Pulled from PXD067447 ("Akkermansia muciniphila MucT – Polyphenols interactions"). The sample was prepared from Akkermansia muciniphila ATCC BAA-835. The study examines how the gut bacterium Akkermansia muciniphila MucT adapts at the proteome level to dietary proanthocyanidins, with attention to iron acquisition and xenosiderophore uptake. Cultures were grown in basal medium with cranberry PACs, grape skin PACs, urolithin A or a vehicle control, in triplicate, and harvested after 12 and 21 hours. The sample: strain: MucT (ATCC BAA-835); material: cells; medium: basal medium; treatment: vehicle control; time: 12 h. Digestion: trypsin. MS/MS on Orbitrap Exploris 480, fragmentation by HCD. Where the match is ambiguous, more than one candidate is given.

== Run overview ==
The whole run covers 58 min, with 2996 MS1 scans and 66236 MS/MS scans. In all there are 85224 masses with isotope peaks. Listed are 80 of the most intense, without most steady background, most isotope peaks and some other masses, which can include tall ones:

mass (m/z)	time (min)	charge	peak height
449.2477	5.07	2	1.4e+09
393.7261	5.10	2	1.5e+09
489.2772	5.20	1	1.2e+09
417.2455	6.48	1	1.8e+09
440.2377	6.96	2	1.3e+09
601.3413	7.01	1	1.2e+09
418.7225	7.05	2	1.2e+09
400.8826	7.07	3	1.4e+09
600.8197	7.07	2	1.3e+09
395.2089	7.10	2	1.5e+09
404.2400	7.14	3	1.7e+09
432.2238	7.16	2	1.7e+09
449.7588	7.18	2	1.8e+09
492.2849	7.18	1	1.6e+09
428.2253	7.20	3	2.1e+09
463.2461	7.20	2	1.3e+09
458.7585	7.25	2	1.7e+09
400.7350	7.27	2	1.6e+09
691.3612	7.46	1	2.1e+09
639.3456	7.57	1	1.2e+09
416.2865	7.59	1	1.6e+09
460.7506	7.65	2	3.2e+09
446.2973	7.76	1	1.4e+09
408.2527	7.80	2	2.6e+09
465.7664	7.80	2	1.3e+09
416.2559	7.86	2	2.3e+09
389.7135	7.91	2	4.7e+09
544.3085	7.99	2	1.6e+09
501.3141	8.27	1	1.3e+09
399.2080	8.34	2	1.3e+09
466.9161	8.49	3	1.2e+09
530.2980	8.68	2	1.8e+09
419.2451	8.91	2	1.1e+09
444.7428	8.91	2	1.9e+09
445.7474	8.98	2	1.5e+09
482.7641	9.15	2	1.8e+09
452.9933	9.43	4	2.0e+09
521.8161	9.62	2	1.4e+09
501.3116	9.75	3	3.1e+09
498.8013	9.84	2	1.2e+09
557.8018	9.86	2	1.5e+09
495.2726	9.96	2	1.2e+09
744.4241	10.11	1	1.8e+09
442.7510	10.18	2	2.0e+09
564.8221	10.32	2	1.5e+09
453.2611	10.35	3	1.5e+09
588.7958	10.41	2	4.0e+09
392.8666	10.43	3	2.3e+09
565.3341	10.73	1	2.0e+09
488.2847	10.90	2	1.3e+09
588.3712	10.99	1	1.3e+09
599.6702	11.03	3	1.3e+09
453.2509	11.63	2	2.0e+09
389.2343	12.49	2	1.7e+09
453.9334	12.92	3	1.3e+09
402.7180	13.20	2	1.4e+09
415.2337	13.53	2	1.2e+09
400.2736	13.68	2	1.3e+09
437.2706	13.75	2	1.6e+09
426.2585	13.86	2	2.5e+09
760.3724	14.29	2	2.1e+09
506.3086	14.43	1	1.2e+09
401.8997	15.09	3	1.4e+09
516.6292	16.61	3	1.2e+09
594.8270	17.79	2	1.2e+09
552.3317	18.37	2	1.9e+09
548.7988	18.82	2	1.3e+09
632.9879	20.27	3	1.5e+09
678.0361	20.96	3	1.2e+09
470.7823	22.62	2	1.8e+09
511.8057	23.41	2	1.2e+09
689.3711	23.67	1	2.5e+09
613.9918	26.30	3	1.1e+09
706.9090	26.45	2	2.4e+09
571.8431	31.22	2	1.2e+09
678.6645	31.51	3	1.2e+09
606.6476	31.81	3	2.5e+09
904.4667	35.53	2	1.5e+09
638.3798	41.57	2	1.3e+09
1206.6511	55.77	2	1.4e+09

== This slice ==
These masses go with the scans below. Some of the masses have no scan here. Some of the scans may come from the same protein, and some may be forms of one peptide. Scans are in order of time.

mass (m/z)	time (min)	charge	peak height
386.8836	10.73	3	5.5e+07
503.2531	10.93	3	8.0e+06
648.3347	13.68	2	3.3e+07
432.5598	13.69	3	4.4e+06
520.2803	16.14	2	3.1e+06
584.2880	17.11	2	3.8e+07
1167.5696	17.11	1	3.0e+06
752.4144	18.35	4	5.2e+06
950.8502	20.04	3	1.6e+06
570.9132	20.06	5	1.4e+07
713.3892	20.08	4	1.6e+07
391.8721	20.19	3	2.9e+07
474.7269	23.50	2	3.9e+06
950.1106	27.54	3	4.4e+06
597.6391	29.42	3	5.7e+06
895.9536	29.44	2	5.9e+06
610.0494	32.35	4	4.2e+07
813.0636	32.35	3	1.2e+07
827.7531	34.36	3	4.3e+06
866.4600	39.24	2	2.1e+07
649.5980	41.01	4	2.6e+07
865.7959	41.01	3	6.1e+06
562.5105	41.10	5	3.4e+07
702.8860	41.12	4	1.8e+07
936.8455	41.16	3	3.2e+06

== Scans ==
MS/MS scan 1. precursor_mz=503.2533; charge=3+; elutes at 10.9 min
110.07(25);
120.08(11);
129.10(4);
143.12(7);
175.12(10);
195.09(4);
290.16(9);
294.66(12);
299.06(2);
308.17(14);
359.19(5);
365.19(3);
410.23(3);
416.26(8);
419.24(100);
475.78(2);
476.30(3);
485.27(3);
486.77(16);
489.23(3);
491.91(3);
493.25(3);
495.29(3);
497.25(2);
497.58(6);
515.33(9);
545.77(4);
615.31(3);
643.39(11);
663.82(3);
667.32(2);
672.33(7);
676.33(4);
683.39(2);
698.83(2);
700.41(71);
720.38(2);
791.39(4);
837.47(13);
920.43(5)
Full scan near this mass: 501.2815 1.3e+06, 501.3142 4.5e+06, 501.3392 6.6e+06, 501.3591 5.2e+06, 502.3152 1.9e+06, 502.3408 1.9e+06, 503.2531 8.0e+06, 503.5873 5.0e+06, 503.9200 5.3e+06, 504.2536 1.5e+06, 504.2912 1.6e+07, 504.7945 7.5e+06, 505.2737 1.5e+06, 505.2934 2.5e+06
What it could be:
#1 FNRLMEEQRER - 99%
From: Alanine--tRNA ligase (alaS, B2UKT4)
What each peak is: immonium F at 120.08; y1 at 175.12; y4++ at 294.66; y5++ at 359.19; y7++ at 489.23; prec-H2O+++ at 497.25; prec-NH3+++ at 497.58; y8++ at 545.77; y9-NH3++ at 615.31; b10++ at 667.32; y10-NH3++ at 672.33; b6 at 791.39; b7 at 920.43

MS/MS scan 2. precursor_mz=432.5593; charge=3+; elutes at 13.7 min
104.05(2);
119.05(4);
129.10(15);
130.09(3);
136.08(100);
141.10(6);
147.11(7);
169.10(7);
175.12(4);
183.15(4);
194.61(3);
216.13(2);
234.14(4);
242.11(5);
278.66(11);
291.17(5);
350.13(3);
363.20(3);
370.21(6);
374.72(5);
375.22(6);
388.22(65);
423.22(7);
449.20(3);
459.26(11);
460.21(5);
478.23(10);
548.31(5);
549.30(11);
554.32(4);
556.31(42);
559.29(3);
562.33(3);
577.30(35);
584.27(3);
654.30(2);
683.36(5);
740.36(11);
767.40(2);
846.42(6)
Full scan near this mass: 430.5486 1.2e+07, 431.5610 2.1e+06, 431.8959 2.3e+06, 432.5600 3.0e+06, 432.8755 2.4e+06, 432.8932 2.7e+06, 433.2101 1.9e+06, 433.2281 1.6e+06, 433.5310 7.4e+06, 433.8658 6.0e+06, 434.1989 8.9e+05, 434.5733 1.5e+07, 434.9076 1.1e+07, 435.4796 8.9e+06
What it could be:
#1 KYADVYPAPGSK - 99%
From: Alanine--tRNA ligase (alaS, B2UKT4)
What each peak is: y1-H2O at 129.10; y1-NH3 at 130.09; immonium Y at 136.08; int(PA-CO) at 141.10; y1 at 147.11; int(PA) at 169.10; y4++ at 194.61; y2-H2O at 216.13; y2 at 234.14; int(PGS) at 242.11; y6++ at 278.66; y3 at 291.17; int(YAD) at 350.13; y4-H2O at 370.21; y4 at 388.22; y5 at 459.26; b4 at 478.23; a5 at 549.30; y6 at 556.31; b5-H2O at 559.29; b5 at 577.30; b6 at 740.36

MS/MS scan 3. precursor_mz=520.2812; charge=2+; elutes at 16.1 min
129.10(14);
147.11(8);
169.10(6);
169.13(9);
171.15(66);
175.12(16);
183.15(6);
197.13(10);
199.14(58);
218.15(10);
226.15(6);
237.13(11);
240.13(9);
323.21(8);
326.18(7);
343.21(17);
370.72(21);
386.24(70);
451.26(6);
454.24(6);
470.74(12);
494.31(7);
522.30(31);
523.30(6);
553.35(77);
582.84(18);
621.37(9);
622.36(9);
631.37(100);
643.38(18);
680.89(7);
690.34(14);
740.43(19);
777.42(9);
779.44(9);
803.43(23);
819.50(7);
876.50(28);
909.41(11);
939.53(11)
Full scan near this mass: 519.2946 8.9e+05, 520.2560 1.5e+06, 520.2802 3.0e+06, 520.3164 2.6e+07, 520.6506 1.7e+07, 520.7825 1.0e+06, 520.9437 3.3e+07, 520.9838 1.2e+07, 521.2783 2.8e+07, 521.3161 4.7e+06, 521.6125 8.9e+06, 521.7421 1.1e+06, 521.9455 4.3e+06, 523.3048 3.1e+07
What it could be:
#1 VHLSIDAER - 90%
From: Alanine--tRNA ligase (alaS, B2UKT4)
What each peak is: y1 at 175.12; b2 at 237.13; y8++ at 470.74; y6 at 690.34; y7 at 803.43
Probable second peptide in the scan: VVVPPKGAAPSAVPAAK, charge 3, m/z 520.32; its peaks: y1 at 147.11; b2 at 199.14; y2 at 218.15; y4 at 386.24; y7 at 643.38; y8 at 740.43; b9 at 819.50; y11 at 939.53

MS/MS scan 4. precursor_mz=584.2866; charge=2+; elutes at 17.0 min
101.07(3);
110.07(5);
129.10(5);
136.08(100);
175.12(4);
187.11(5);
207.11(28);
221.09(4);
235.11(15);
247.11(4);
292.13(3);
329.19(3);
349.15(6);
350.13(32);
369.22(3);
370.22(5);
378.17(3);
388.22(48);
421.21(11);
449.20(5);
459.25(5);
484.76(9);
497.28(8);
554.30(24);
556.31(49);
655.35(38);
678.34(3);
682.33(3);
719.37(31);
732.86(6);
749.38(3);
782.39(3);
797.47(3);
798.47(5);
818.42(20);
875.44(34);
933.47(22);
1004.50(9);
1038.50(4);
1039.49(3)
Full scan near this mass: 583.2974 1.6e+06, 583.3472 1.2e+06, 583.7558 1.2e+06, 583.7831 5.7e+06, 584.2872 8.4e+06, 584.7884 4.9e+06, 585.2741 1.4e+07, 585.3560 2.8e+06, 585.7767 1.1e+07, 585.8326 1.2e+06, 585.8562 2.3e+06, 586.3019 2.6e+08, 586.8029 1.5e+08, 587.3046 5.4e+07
Against scan 2, this peptide measures about 128.10 Da lighter. Recurring here: scan 2's y4, y5 and y6. Moved by the same mass: scan 2's b4 to 350.13 (b3 here), b5 to 449.20 (b4 here).
What it could be:
#1 YADVYPAPGSK - 99%
From: Alanine--tRNA ligase (alaS, B2UKT4)
What each peak is: y1-H2O at 129.10; immonium Y at 136.08; a2 at 207.11; b2 at 235.11; b3 at 350.13; int(DVY) at 378.17; y4 at 388.22; a4 at 421.21; b4 at 449.20; y5 at 459.25; y6 at 556.31; y7 at 719.37; y9 at 933.47; y10 at 1004.50

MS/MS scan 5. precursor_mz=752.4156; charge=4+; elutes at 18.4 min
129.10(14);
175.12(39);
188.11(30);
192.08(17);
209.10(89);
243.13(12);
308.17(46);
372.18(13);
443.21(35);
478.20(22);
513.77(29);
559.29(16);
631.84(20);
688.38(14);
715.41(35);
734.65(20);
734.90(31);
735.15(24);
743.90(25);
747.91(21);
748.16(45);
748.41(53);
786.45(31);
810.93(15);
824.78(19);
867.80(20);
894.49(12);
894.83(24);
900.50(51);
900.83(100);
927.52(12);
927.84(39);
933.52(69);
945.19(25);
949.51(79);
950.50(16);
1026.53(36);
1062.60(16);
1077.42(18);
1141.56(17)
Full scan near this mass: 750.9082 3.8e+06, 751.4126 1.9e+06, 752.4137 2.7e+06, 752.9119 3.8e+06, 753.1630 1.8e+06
What it could be:
#1 AHVVEARPGLEVKPGDRVHLSIDAERR - 60%
From: Alanine--tRNA ligase (alaS, B2UKT4), if the peptide is right
What each peak is: y1 at 175.12; b2 at 209.10; b3 at 308.17; y26++++ at 734.65; y26++++ M+1 at 734.90; y26++++ M+2 at 735.15; prec-H2O++++ at 747.91; prec-NH3++++ at 748.16; prec-NH3++++ M+1 at 748.41; y14++ at 810.93; y24+++ at 900.50; y24+++ M+1 at 900.83; y25+++ at 933.52

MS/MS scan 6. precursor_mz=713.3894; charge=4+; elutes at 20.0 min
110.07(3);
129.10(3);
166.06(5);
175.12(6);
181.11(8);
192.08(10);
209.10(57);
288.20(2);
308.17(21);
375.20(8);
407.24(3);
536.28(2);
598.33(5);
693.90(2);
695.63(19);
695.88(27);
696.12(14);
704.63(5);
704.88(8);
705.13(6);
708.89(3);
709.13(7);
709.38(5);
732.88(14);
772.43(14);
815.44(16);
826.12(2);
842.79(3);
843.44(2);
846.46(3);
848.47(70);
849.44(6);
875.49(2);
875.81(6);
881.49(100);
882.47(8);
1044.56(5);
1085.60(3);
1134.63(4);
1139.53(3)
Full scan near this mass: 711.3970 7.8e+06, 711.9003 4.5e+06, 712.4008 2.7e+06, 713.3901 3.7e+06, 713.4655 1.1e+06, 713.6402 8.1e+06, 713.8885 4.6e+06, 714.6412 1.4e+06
What it could be:
#1 AHVVEARPGLEVKPGDRVHLSIDAER - 90%
From: Alanine--tRNA ligase (alaS, B2UKT4)
What each peak is: immonium H at 110.07; y1 at 175.12; a2 at 181.11; b2 at 209.10; b3 at 308.17; y3 at 375.20; b4 at 407.24; b5 at 536.28; y10++ at 598.33; b13++ at 693.90; y25++++ at 695.63; y25++++ M+1 at 695.88; y25++++ M+2 at 696.12; prec-H2O++++ at 708.89; prec-NH3++++ at 709.13; prec-NH3++++ M+1 at 709.38; y13++ at 732.88; y21+++ at 772.43; y22+++ at 815.44; b23+++ at 826.12; b8-NH3 at 843.44; y15++ at 846.46; y23+++ at 848.47; y24+++ at 881.49; y19++ at 1044.56

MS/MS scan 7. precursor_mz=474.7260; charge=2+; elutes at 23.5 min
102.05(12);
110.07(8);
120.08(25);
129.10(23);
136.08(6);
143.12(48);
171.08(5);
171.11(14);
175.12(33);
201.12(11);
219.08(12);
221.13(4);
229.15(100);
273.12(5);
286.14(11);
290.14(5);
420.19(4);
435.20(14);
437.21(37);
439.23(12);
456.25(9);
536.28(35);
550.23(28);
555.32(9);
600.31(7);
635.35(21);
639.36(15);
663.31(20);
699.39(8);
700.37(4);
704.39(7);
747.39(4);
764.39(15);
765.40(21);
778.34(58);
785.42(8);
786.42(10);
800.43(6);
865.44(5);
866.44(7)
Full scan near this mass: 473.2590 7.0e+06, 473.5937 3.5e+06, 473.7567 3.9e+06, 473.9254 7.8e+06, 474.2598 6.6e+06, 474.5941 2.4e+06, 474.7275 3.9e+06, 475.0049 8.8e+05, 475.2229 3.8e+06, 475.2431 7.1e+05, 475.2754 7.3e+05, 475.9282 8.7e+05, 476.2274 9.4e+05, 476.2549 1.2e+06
What it could be:
#1 GLDIDMER - 99%
From: Alanine--tRNA ligase (alaS, B2UKT4)
What each peak is: immonium E at 102.05; a2 at 143.12; b2 at 171.11; y1 at 175.12; b3 at 286.14; y3 at 435.20; y7-H2O++ at 437.21; y4 at 550.23; y5 at 663.31; y6 at 778.34

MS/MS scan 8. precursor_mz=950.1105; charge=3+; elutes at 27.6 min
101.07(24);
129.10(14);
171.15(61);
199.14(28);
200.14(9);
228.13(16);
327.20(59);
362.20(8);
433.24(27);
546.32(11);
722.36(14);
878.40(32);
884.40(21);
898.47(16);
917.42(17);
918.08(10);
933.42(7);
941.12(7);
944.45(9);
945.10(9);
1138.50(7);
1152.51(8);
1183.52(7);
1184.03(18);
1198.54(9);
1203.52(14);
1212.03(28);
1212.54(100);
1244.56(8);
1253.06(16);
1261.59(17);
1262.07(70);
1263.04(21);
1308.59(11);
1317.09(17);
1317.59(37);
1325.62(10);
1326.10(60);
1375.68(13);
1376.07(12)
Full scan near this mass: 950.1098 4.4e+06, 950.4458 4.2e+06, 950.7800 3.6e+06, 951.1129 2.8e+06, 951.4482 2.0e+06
What it could be:
#1 VVQVGGCRDGLDGVS[-18.0106]M[+15.9949]EFCGGTHIANTK - 15%
#2 VVQVGGCRDGLDGVSM[+15.9949]E[-18.0106]FCGGTHIANTK - 10%
#3 VVQVGGCRDGLD[-18.0106]GVSM[+15.9949]EFCGGTHIANTK - 5%
#4 VVQVGGCRD[-18.0106]GLDGVSM[+15.9949]EFCGGTHIANTK - 5%
The doubt is over which residue is modified.
From: Alanine--tRNA ligase (alaS, B2UKT4), if the peptide is right
What each peak is under the best match: immonium Q at 101.07; y1-H2O at 129.10; a2 at 171.15; b2 at 199.14; b3 at 327.20; y3 at 362.20; y4 at 433.24; y5 at 546.32; y9 at 898.47; y23++ at 1183.52; y23++ M+1 at 1184.03; y24-NH3++ at 1203.52; y24++ at 1212.03; y25-NH3++ at 1253.06; y26-NH3++ at 1317.09; y26-NH3++ M+1 at 1317.59

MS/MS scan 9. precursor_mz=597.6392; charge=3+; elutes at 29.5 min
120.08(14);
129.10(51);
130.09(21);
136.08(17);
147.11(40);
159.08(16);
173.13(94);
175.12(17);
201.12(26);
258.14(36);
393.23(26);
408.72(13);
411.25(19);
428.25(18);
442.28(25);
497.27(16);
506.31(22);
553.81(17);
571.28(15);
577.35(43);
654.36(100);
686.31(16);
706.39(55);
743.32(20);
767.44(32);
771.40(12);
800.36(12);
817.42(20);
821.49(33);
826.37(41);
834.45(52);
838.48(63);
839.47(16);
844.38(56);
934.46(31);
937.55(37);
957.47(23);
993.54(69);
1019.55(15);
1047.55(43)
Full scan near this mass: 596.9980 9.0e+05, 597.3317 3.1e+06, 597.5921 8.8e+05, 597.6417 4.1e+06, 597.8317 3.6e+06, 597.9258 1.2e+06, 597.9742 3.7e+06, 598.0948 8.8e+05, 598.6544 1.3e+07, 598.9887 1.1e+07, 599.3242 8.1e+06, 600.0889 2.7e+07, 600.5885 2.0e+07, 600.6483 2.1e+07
What it could be:
#1 RVDAEDGTLQEAIAFR - 99%
From: Alanine--tRNA ligase (alaS, B2UKT4)
What each peak is: b2-NH3++ at 120.08; y1 at 175.12; y3 at 393.23; y7-H2O++ at 408.72; y4 at 506.31; b5 at 571.28; y5 at 577.35; b6 at 686.31; y6 at 706.39; y7-NH3 at 817.42; b8-H2O at 826.37; y7 at 834.45; b8 at 844.38; b9 at 957.47
Probable second peptide in the scan: SLGDIREYLK, charge 2, m/z 597.33; its peaks: y1 at 147.11; b2 at 201.12; b3 at 258.14; b7 at 771.40; y6 at 821.49; b8 at 934.46; y8 at 993.54; b9 at 1047.55

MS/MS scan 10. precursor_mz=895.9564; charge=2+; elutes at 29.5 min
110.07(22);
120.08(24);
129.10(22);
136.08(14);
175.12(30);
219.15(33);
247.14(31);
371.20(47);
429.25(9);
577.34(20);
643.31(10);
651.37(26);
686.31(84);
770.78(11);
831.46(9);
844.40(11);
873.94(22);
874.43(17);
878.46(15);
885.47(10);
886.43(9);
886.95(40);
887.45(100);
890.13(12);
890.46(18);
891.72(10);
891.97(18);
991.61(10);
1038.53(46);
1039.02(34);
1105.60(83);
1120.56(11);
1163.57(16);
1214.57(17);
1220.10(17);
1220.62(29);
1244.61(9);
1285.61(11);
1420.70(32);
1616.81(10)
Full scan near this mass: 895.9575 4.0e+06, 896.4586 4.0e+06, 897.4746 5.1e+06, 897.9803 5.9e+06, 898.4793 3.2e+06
The same neutral mass as scan 9, in a different charge state and at about the same time. Shared peaks include scan 9's b6, y1 and y5.
What it could be:
#1 RVDAEDGTLQEAIAFR - 90%
From: Alanine--tRNA ligase (alaS, B2UKT4)
What each peak is: immonium F at 120.08; y1 at 175.12; b3 at 371.20; y5 at 577.34; b12++ at 643.31; b6 at 686.31; prec-H2O++ at 886.95; prec-NH3++ at 887.45; y10 at 1105.60; b11 at 1214.57; y11 at 1220.62; b12 at 1285.61; y13 at 1420.70; b15 at 1616.81

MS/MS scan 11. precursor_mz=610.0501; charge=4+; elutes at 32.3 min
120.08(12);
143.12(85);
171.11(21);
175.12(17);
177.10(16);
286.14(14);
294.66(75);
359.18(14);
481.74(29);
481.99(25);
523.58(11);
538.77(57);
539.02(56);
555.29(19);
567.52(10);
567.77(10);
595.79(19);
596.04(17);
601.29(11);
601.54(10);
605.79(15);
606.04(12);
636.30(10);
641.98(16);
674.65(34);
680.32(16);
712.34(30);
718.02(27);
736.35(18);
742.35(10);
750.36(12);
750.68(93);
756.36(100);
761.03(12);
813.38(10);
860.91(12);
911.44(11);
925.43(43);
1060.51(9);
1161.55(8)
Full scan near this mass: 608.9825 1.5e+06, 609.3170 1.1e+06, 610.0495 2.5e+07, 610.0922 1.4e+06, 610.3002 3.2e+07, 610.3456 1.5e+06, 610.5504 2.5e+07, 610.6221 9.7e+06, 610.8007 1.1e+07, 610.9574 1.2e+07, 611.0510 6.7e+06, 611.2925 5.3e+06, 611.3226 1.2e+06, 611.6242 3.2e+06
Relative to scan 1, the neutral mass is about 929.43 Da heavier. The peaks in common include that scan's y1, y4++ and y5++.
What it could be:
#1 GLDIDMERFNRLMEEQRER - 90%
From: Alanine--tRNA ligase (alaS, B2UKT4)
What each peak is: immonium F at 120.08; a2 at 143.12; b2 at 171.11; y1 at 175.12; b3 at 286.14; y4++ at 294.66; y5++ at 359.18; y16++++ at 538.77; y16++++ M+1 at 539.02; y12+++ at 555.29; y17++++ at 567.52; y17++++ M+1 at 567.77; y18++++ at 595.79; y18++++ M+1 at 596.04; prec-NH3++++ at 605.79; prec-NH3++++ M+1 at 606.04; y14+++ at 641.98; y15+++ at 680.32; y16+++ at 718.02; y17+++ at 756.36; b14++ at 860.91; b15++ at 925.43

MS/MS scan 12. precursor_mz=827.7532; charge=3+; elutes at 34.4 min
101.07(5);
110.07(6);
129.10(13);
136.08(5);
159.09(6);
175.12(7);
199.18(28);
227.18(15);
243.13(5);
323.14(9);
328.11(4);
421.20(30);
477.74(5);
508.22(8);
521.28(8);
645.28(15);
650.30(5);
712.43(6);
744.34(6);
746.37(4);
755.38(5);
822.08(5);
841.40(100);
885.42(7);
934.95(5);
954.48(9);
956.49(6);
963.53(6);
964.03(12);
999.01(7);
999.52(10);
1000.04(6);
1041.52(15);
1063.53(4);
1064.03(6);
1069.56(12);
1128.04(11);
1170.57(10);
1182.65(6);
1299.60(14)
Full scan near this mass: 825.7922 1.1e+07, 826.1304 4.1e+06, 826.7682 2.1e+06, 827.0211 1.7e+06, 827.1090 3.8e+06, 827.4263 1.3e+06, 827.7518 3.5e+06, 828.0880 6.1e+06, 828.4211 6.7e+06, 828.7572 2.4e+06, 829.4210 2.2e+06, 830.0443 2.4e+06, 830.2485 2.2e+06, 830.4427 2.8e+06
What it could be:
#1 LIEEKVNGWIEESLPVHCTER - 99%
From: Alanine--tRNA ligase (alaS, B2UKT4)
What each peak is: immonium H at 110.07; immonium W at 159.09; y1 at 175.12; a2 at 199.18; b2 at 227.18; int(IE) at 243.13; y5++ at 323.14; y7++ at 421.20; y8++ at 477.74; y4 at 508.22; y5 at 645.28; y11++ at 650.30; b6 at 712.43; y6 at 744.34; b13-H2O++ at 755.38; prec-NH3+++ at 822.08; y7 at 841.40; y15++ at 885.42; y16++ at 934.95; y8 at 954.48; y17++ at 999.01; y17++ M+1 at 999.52; y9 at 1041.52; y18++ at 1063.53; y18++ M+1 at 1064.03; b9 at 1069.56; y19++ at 1128.04; y10 at 1170.57; b10 at 1182.65; y11 at 1299.60

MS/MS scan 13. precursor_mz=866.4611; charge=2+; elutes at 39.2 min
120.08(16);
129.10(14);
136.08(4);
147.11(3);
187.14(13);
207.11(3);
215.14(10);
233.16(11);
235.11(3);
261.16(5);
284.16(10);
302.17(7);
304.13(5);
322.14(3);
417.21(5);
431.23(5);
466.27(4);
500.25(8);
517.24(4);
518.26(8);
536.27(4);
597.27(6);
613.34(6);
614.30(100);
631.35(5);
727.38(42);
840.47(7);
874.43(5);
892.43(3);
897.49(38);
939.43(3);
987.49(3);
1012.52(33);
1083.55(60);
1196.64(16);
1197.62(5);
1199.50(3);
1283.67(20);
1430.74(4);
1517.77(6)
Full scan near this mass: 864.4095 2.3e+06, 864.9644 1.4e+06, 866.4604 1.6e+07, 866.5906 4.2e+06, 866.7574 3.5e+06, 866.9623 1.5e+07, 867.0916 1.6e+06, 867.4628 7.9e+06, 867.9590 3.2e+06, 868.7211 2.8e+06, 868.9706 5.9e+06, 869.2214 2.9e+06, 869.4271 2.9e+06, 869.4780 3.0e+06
What it could be:
#1 TLSFSIADGILPGNNGR - 90%
From: Alanine--tRNA ligase (alaS, B2UKT4)
What each peak is: immonium F at 120.08; a2 at 187.14; int(SF-CO) at 207.11; b2 at 215.14; int(SF) at 235.11; b3-H2O at 284.16; b3 at 302.17; int(SFS-H2O) at 304.13; int(SFS) at 322.14; b4-H2O at 431.23; y5 at 517.24; b5-H2O at 518.26; b5 at 536.27; y6-NH3 at 597.27; y6 at 614.30; b6-H2O at 631.35; y7 at 727.38; y8 at 840.47; b9-H2O at 874.43; b9 at 892.43; y9 at 897.49; y10 at 1012.52; y11 at 1083.55; y12 at 1196.64; y13 at 1283.67; y14 at 1430.74; y15 at 1517.77

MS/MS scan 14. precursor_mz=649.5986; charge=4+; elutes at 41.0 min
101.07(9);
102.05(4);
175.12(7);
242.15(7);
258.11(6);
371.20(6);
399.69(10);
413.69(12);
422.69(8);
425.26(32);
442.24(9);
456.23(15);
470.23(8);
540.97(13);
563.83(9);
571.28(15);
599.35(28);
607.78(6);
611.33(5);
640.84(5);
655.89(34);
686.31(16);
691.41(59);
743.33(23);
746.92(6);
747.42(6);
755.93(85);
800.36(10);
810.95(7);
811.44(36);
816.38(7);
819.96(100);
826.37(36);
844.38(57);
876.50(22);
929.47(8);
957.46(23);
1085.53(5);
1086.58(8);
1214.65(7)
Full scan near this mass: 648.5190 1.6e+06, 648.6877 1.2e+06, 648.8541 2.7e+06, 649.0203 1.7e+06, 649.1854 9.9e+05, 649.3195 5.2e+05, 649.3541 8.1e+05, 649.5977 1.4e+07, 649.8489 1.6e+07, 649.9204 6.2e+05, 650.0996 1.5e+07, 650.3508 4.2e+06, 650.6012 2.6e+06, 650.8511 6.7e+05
Compared with scan 10, the neutral mass is about 804.47 Da heavier. The peaks in common include scan 10's b3, b6 and y1.
What it could be:
#1 RVDAEDGTLQEAIAFRVIADHLR - 99%
From: Alanine--tRNA ligase (alaS, B2UKT4)
What each peak is: immonium Q at 101.07; immonium E at 102.05; y1 at 175.12; int(LQ) at 242.15; int(QE) at 258.11; b3 at 371.20; b8-H2O++ at 413.69; b8++ at 422.69; y3 at 425.26; b4 at 442.24; b9-H2O++ at 470.23; y9++ at 563.83; b5 at 571.28; y10++ at 599.35; b11++ at 607.78; y5 at 611.33; y11++ at 655.89; b6 at 686.31; y12++ at 691.41; b7 at 743.33; y13-H2O++ at 746.92; y13-H2O++ M+1 at 747.42; y13++ at 755.93; y14-H2O++ at 810.95; y14-NH3++ at 811.44; a8 at 816.38; y14++ at 819.96; b8-H2O at 826.37; b8 at 844.38; y15++ at 876.50; a9 at 929.47; b9 at 957.46; b10 at 1085.53

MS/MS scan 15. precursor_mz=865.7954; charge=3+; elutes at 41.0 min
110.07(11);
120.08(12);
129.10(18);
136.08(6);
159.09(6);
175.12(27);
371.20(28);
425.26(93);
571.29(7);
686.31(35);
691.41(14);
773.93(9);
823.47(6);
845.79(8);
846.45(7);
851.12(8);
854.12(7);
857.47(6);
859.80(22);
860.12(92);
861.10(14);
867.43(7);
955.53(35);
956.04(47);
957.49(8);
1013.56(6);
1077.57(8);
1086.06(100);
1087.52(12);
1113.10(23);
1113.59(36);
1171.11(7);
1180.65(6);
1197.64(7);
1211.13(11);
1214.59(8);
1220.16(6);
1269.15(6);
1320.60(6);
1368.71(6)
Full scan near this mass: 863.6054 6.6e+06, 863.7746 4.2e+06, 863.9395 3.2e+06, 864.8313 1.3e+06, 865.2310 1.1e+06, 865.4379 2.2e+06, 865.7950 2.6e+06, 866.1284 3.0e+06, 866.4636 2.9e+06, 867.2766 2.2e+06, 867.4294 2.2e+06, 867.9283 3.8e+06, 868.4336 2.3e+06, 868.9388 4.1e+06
Same neutral mass as scan 14, at another charge and at about the same time. The peaks in common include that scan's b3, b5, b6, y1, y3 and y12++.
What it could be:
#1 RVDAEDGTLQEAIAFRVIADHLR - 90%
From: Alanine--tRNA ligase (alaS, B2UKT4)
What each peak is: immonium H at 110.07; b2-NH3++ at 120.08; y1 at 175.12; b3 at 371.20; y3 at 425.26; b5 at 571.29; b6 at 686.31; y12++ at 691.41; y7 at 823.47; prec-H2O+++ at 859.80; prec-NH3+++ at 860.12; y17++ at 955.53; y17++ M+1 at 956.04; y19++ at 1077.57; b20++ at 1086.06; y20++ at 1113.10; y10-NH3 at 1180.65; b22++ at 1211.13; b11 at 1214.59; y22++ at 1220.16

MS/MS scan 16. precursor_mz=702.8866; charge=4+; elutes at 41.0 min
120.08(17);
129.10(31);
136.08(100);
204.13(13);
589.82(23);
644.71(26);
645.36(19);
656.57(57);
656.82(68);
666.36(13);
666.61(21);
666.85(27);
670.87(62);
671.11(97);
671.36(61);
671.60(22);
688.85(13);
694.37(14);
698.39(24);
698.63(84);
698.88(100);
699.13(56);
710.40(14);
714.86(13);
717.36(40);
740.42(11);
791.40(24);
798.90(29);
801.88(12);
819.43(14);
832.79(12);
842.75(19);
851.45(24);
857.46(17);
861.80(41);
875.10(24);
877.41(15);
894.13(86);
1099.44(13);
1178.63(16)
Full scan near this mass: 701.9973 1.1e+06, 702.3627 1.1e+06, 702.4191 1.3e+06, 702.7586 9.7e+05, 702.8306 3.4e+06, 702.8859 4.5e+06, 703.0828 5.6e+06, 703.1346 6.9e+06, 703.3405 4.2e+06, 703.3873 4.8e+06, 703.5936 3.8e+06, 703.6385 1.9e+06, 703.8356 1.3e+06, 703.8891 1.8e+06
What it could be:
#1 KPSNYATDVFRPLFDRLEVLSGRK - 90%
From: Alanine--tRNA ligase (alaS, B2UKT4)
What each peak is: immonium F at 120.08; y1-H2O at 129.10; immonium Y at 136.08; y16+++ at 644.71; y23++++ at 670.87; y23++++ M+1 at 671.11; y23++++ M+2 at 671.36; b12++ at 688.85; prec-H2O++++ at 698.39; prec-NH3++++ at 698.63; prec-NH3++++ M+1 at 698.88; prec-NH3++++ M+2 at 699.13; b18+++ at 717.36; y19+++ at 740.42; y21+++ at 832.79; y22+++ at 861.80; b8 at 877.41; y23+++ at 894.13

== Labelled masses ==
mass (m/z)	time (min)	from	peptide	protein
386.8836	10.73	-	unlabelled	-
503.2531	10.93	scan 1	FNRLMEEQRER	alaS
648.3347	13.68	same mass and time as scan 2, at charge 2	KYADVYPAPGSK	alaS
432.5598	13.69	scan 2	KYADVYPAPGSK	alaS
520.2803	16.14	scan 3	VHLSIDAER	alaS
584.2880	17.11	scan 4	YADVYPAPGSK	alaS
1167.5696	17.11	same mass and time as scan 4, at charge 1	YADVYPAPGSK	alaS
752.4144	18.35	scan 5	AHVVEARPGLEVKPGDRVHLSIDAERR (uncertain)	alaS, if the peptide is right
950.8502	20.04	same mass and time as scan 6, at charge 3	AHVVEARPGLEVKPGDRVHLSIDAER	alaS
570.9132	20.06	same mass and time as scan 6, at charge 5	AHVVEARPGLEVKPGDRVHLSIDAER	alaS
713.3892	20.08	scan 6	AHVVEARPGLEVKPGDRVHLSIDAER	alaS
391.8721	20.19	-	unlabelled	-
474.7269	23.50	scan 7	GLDIDMER	alaS
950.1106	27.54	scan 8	VVQVGGCRDGLDGVS[-18.0106]M[+15.9949]EFCGGTHIANTK (only a guess)	alaS, if the peptide is right
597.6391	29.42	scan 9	RVDAEDGTLQEAIAFR	alaS
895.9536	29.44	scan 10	RVDAEDGTLQEAIAFR	alaS
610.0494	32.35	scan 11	GLDIDMERFNRLMEEQRER	alaS
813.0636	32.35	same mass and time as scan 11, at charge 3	GLDIDMERFNRLMEEQRER	alaS
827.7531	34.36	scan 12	LIEEKVNGWIEESLPVHCTER	alaS
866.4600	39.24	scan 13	TLSFSIADGILPGNNGR	alaS
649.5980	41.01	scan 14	RVDAEDGTLQEAIAFRVIADHLR	alaS
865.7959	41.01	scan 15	RVDAEDGTLQEAIAFRVIADHLR	alaS
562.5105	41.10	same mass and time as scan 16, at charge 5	KPSNYATDVFRPLFDRLEVLSGRK	alaS
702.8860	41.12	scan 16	KPSNYATDVFRPLFDRLEVLSGRK	alaS
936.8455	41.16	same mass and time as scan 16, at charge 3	KPSNYATDVFRPLFDRLEVLSGRK	alaS

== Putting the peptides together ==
- Scans 1, 2, 3, 4, 6, 7, 9, 10, 11, 12, 13, 14, 15 and 16: 12 peptides of Alanine--tRNA ligase (alaS, B2UKT4). These scans cover residues 264-338, 447-465, 553-578 and 632-652 of its 942 residues. Scans 5 and 8 may belong here too.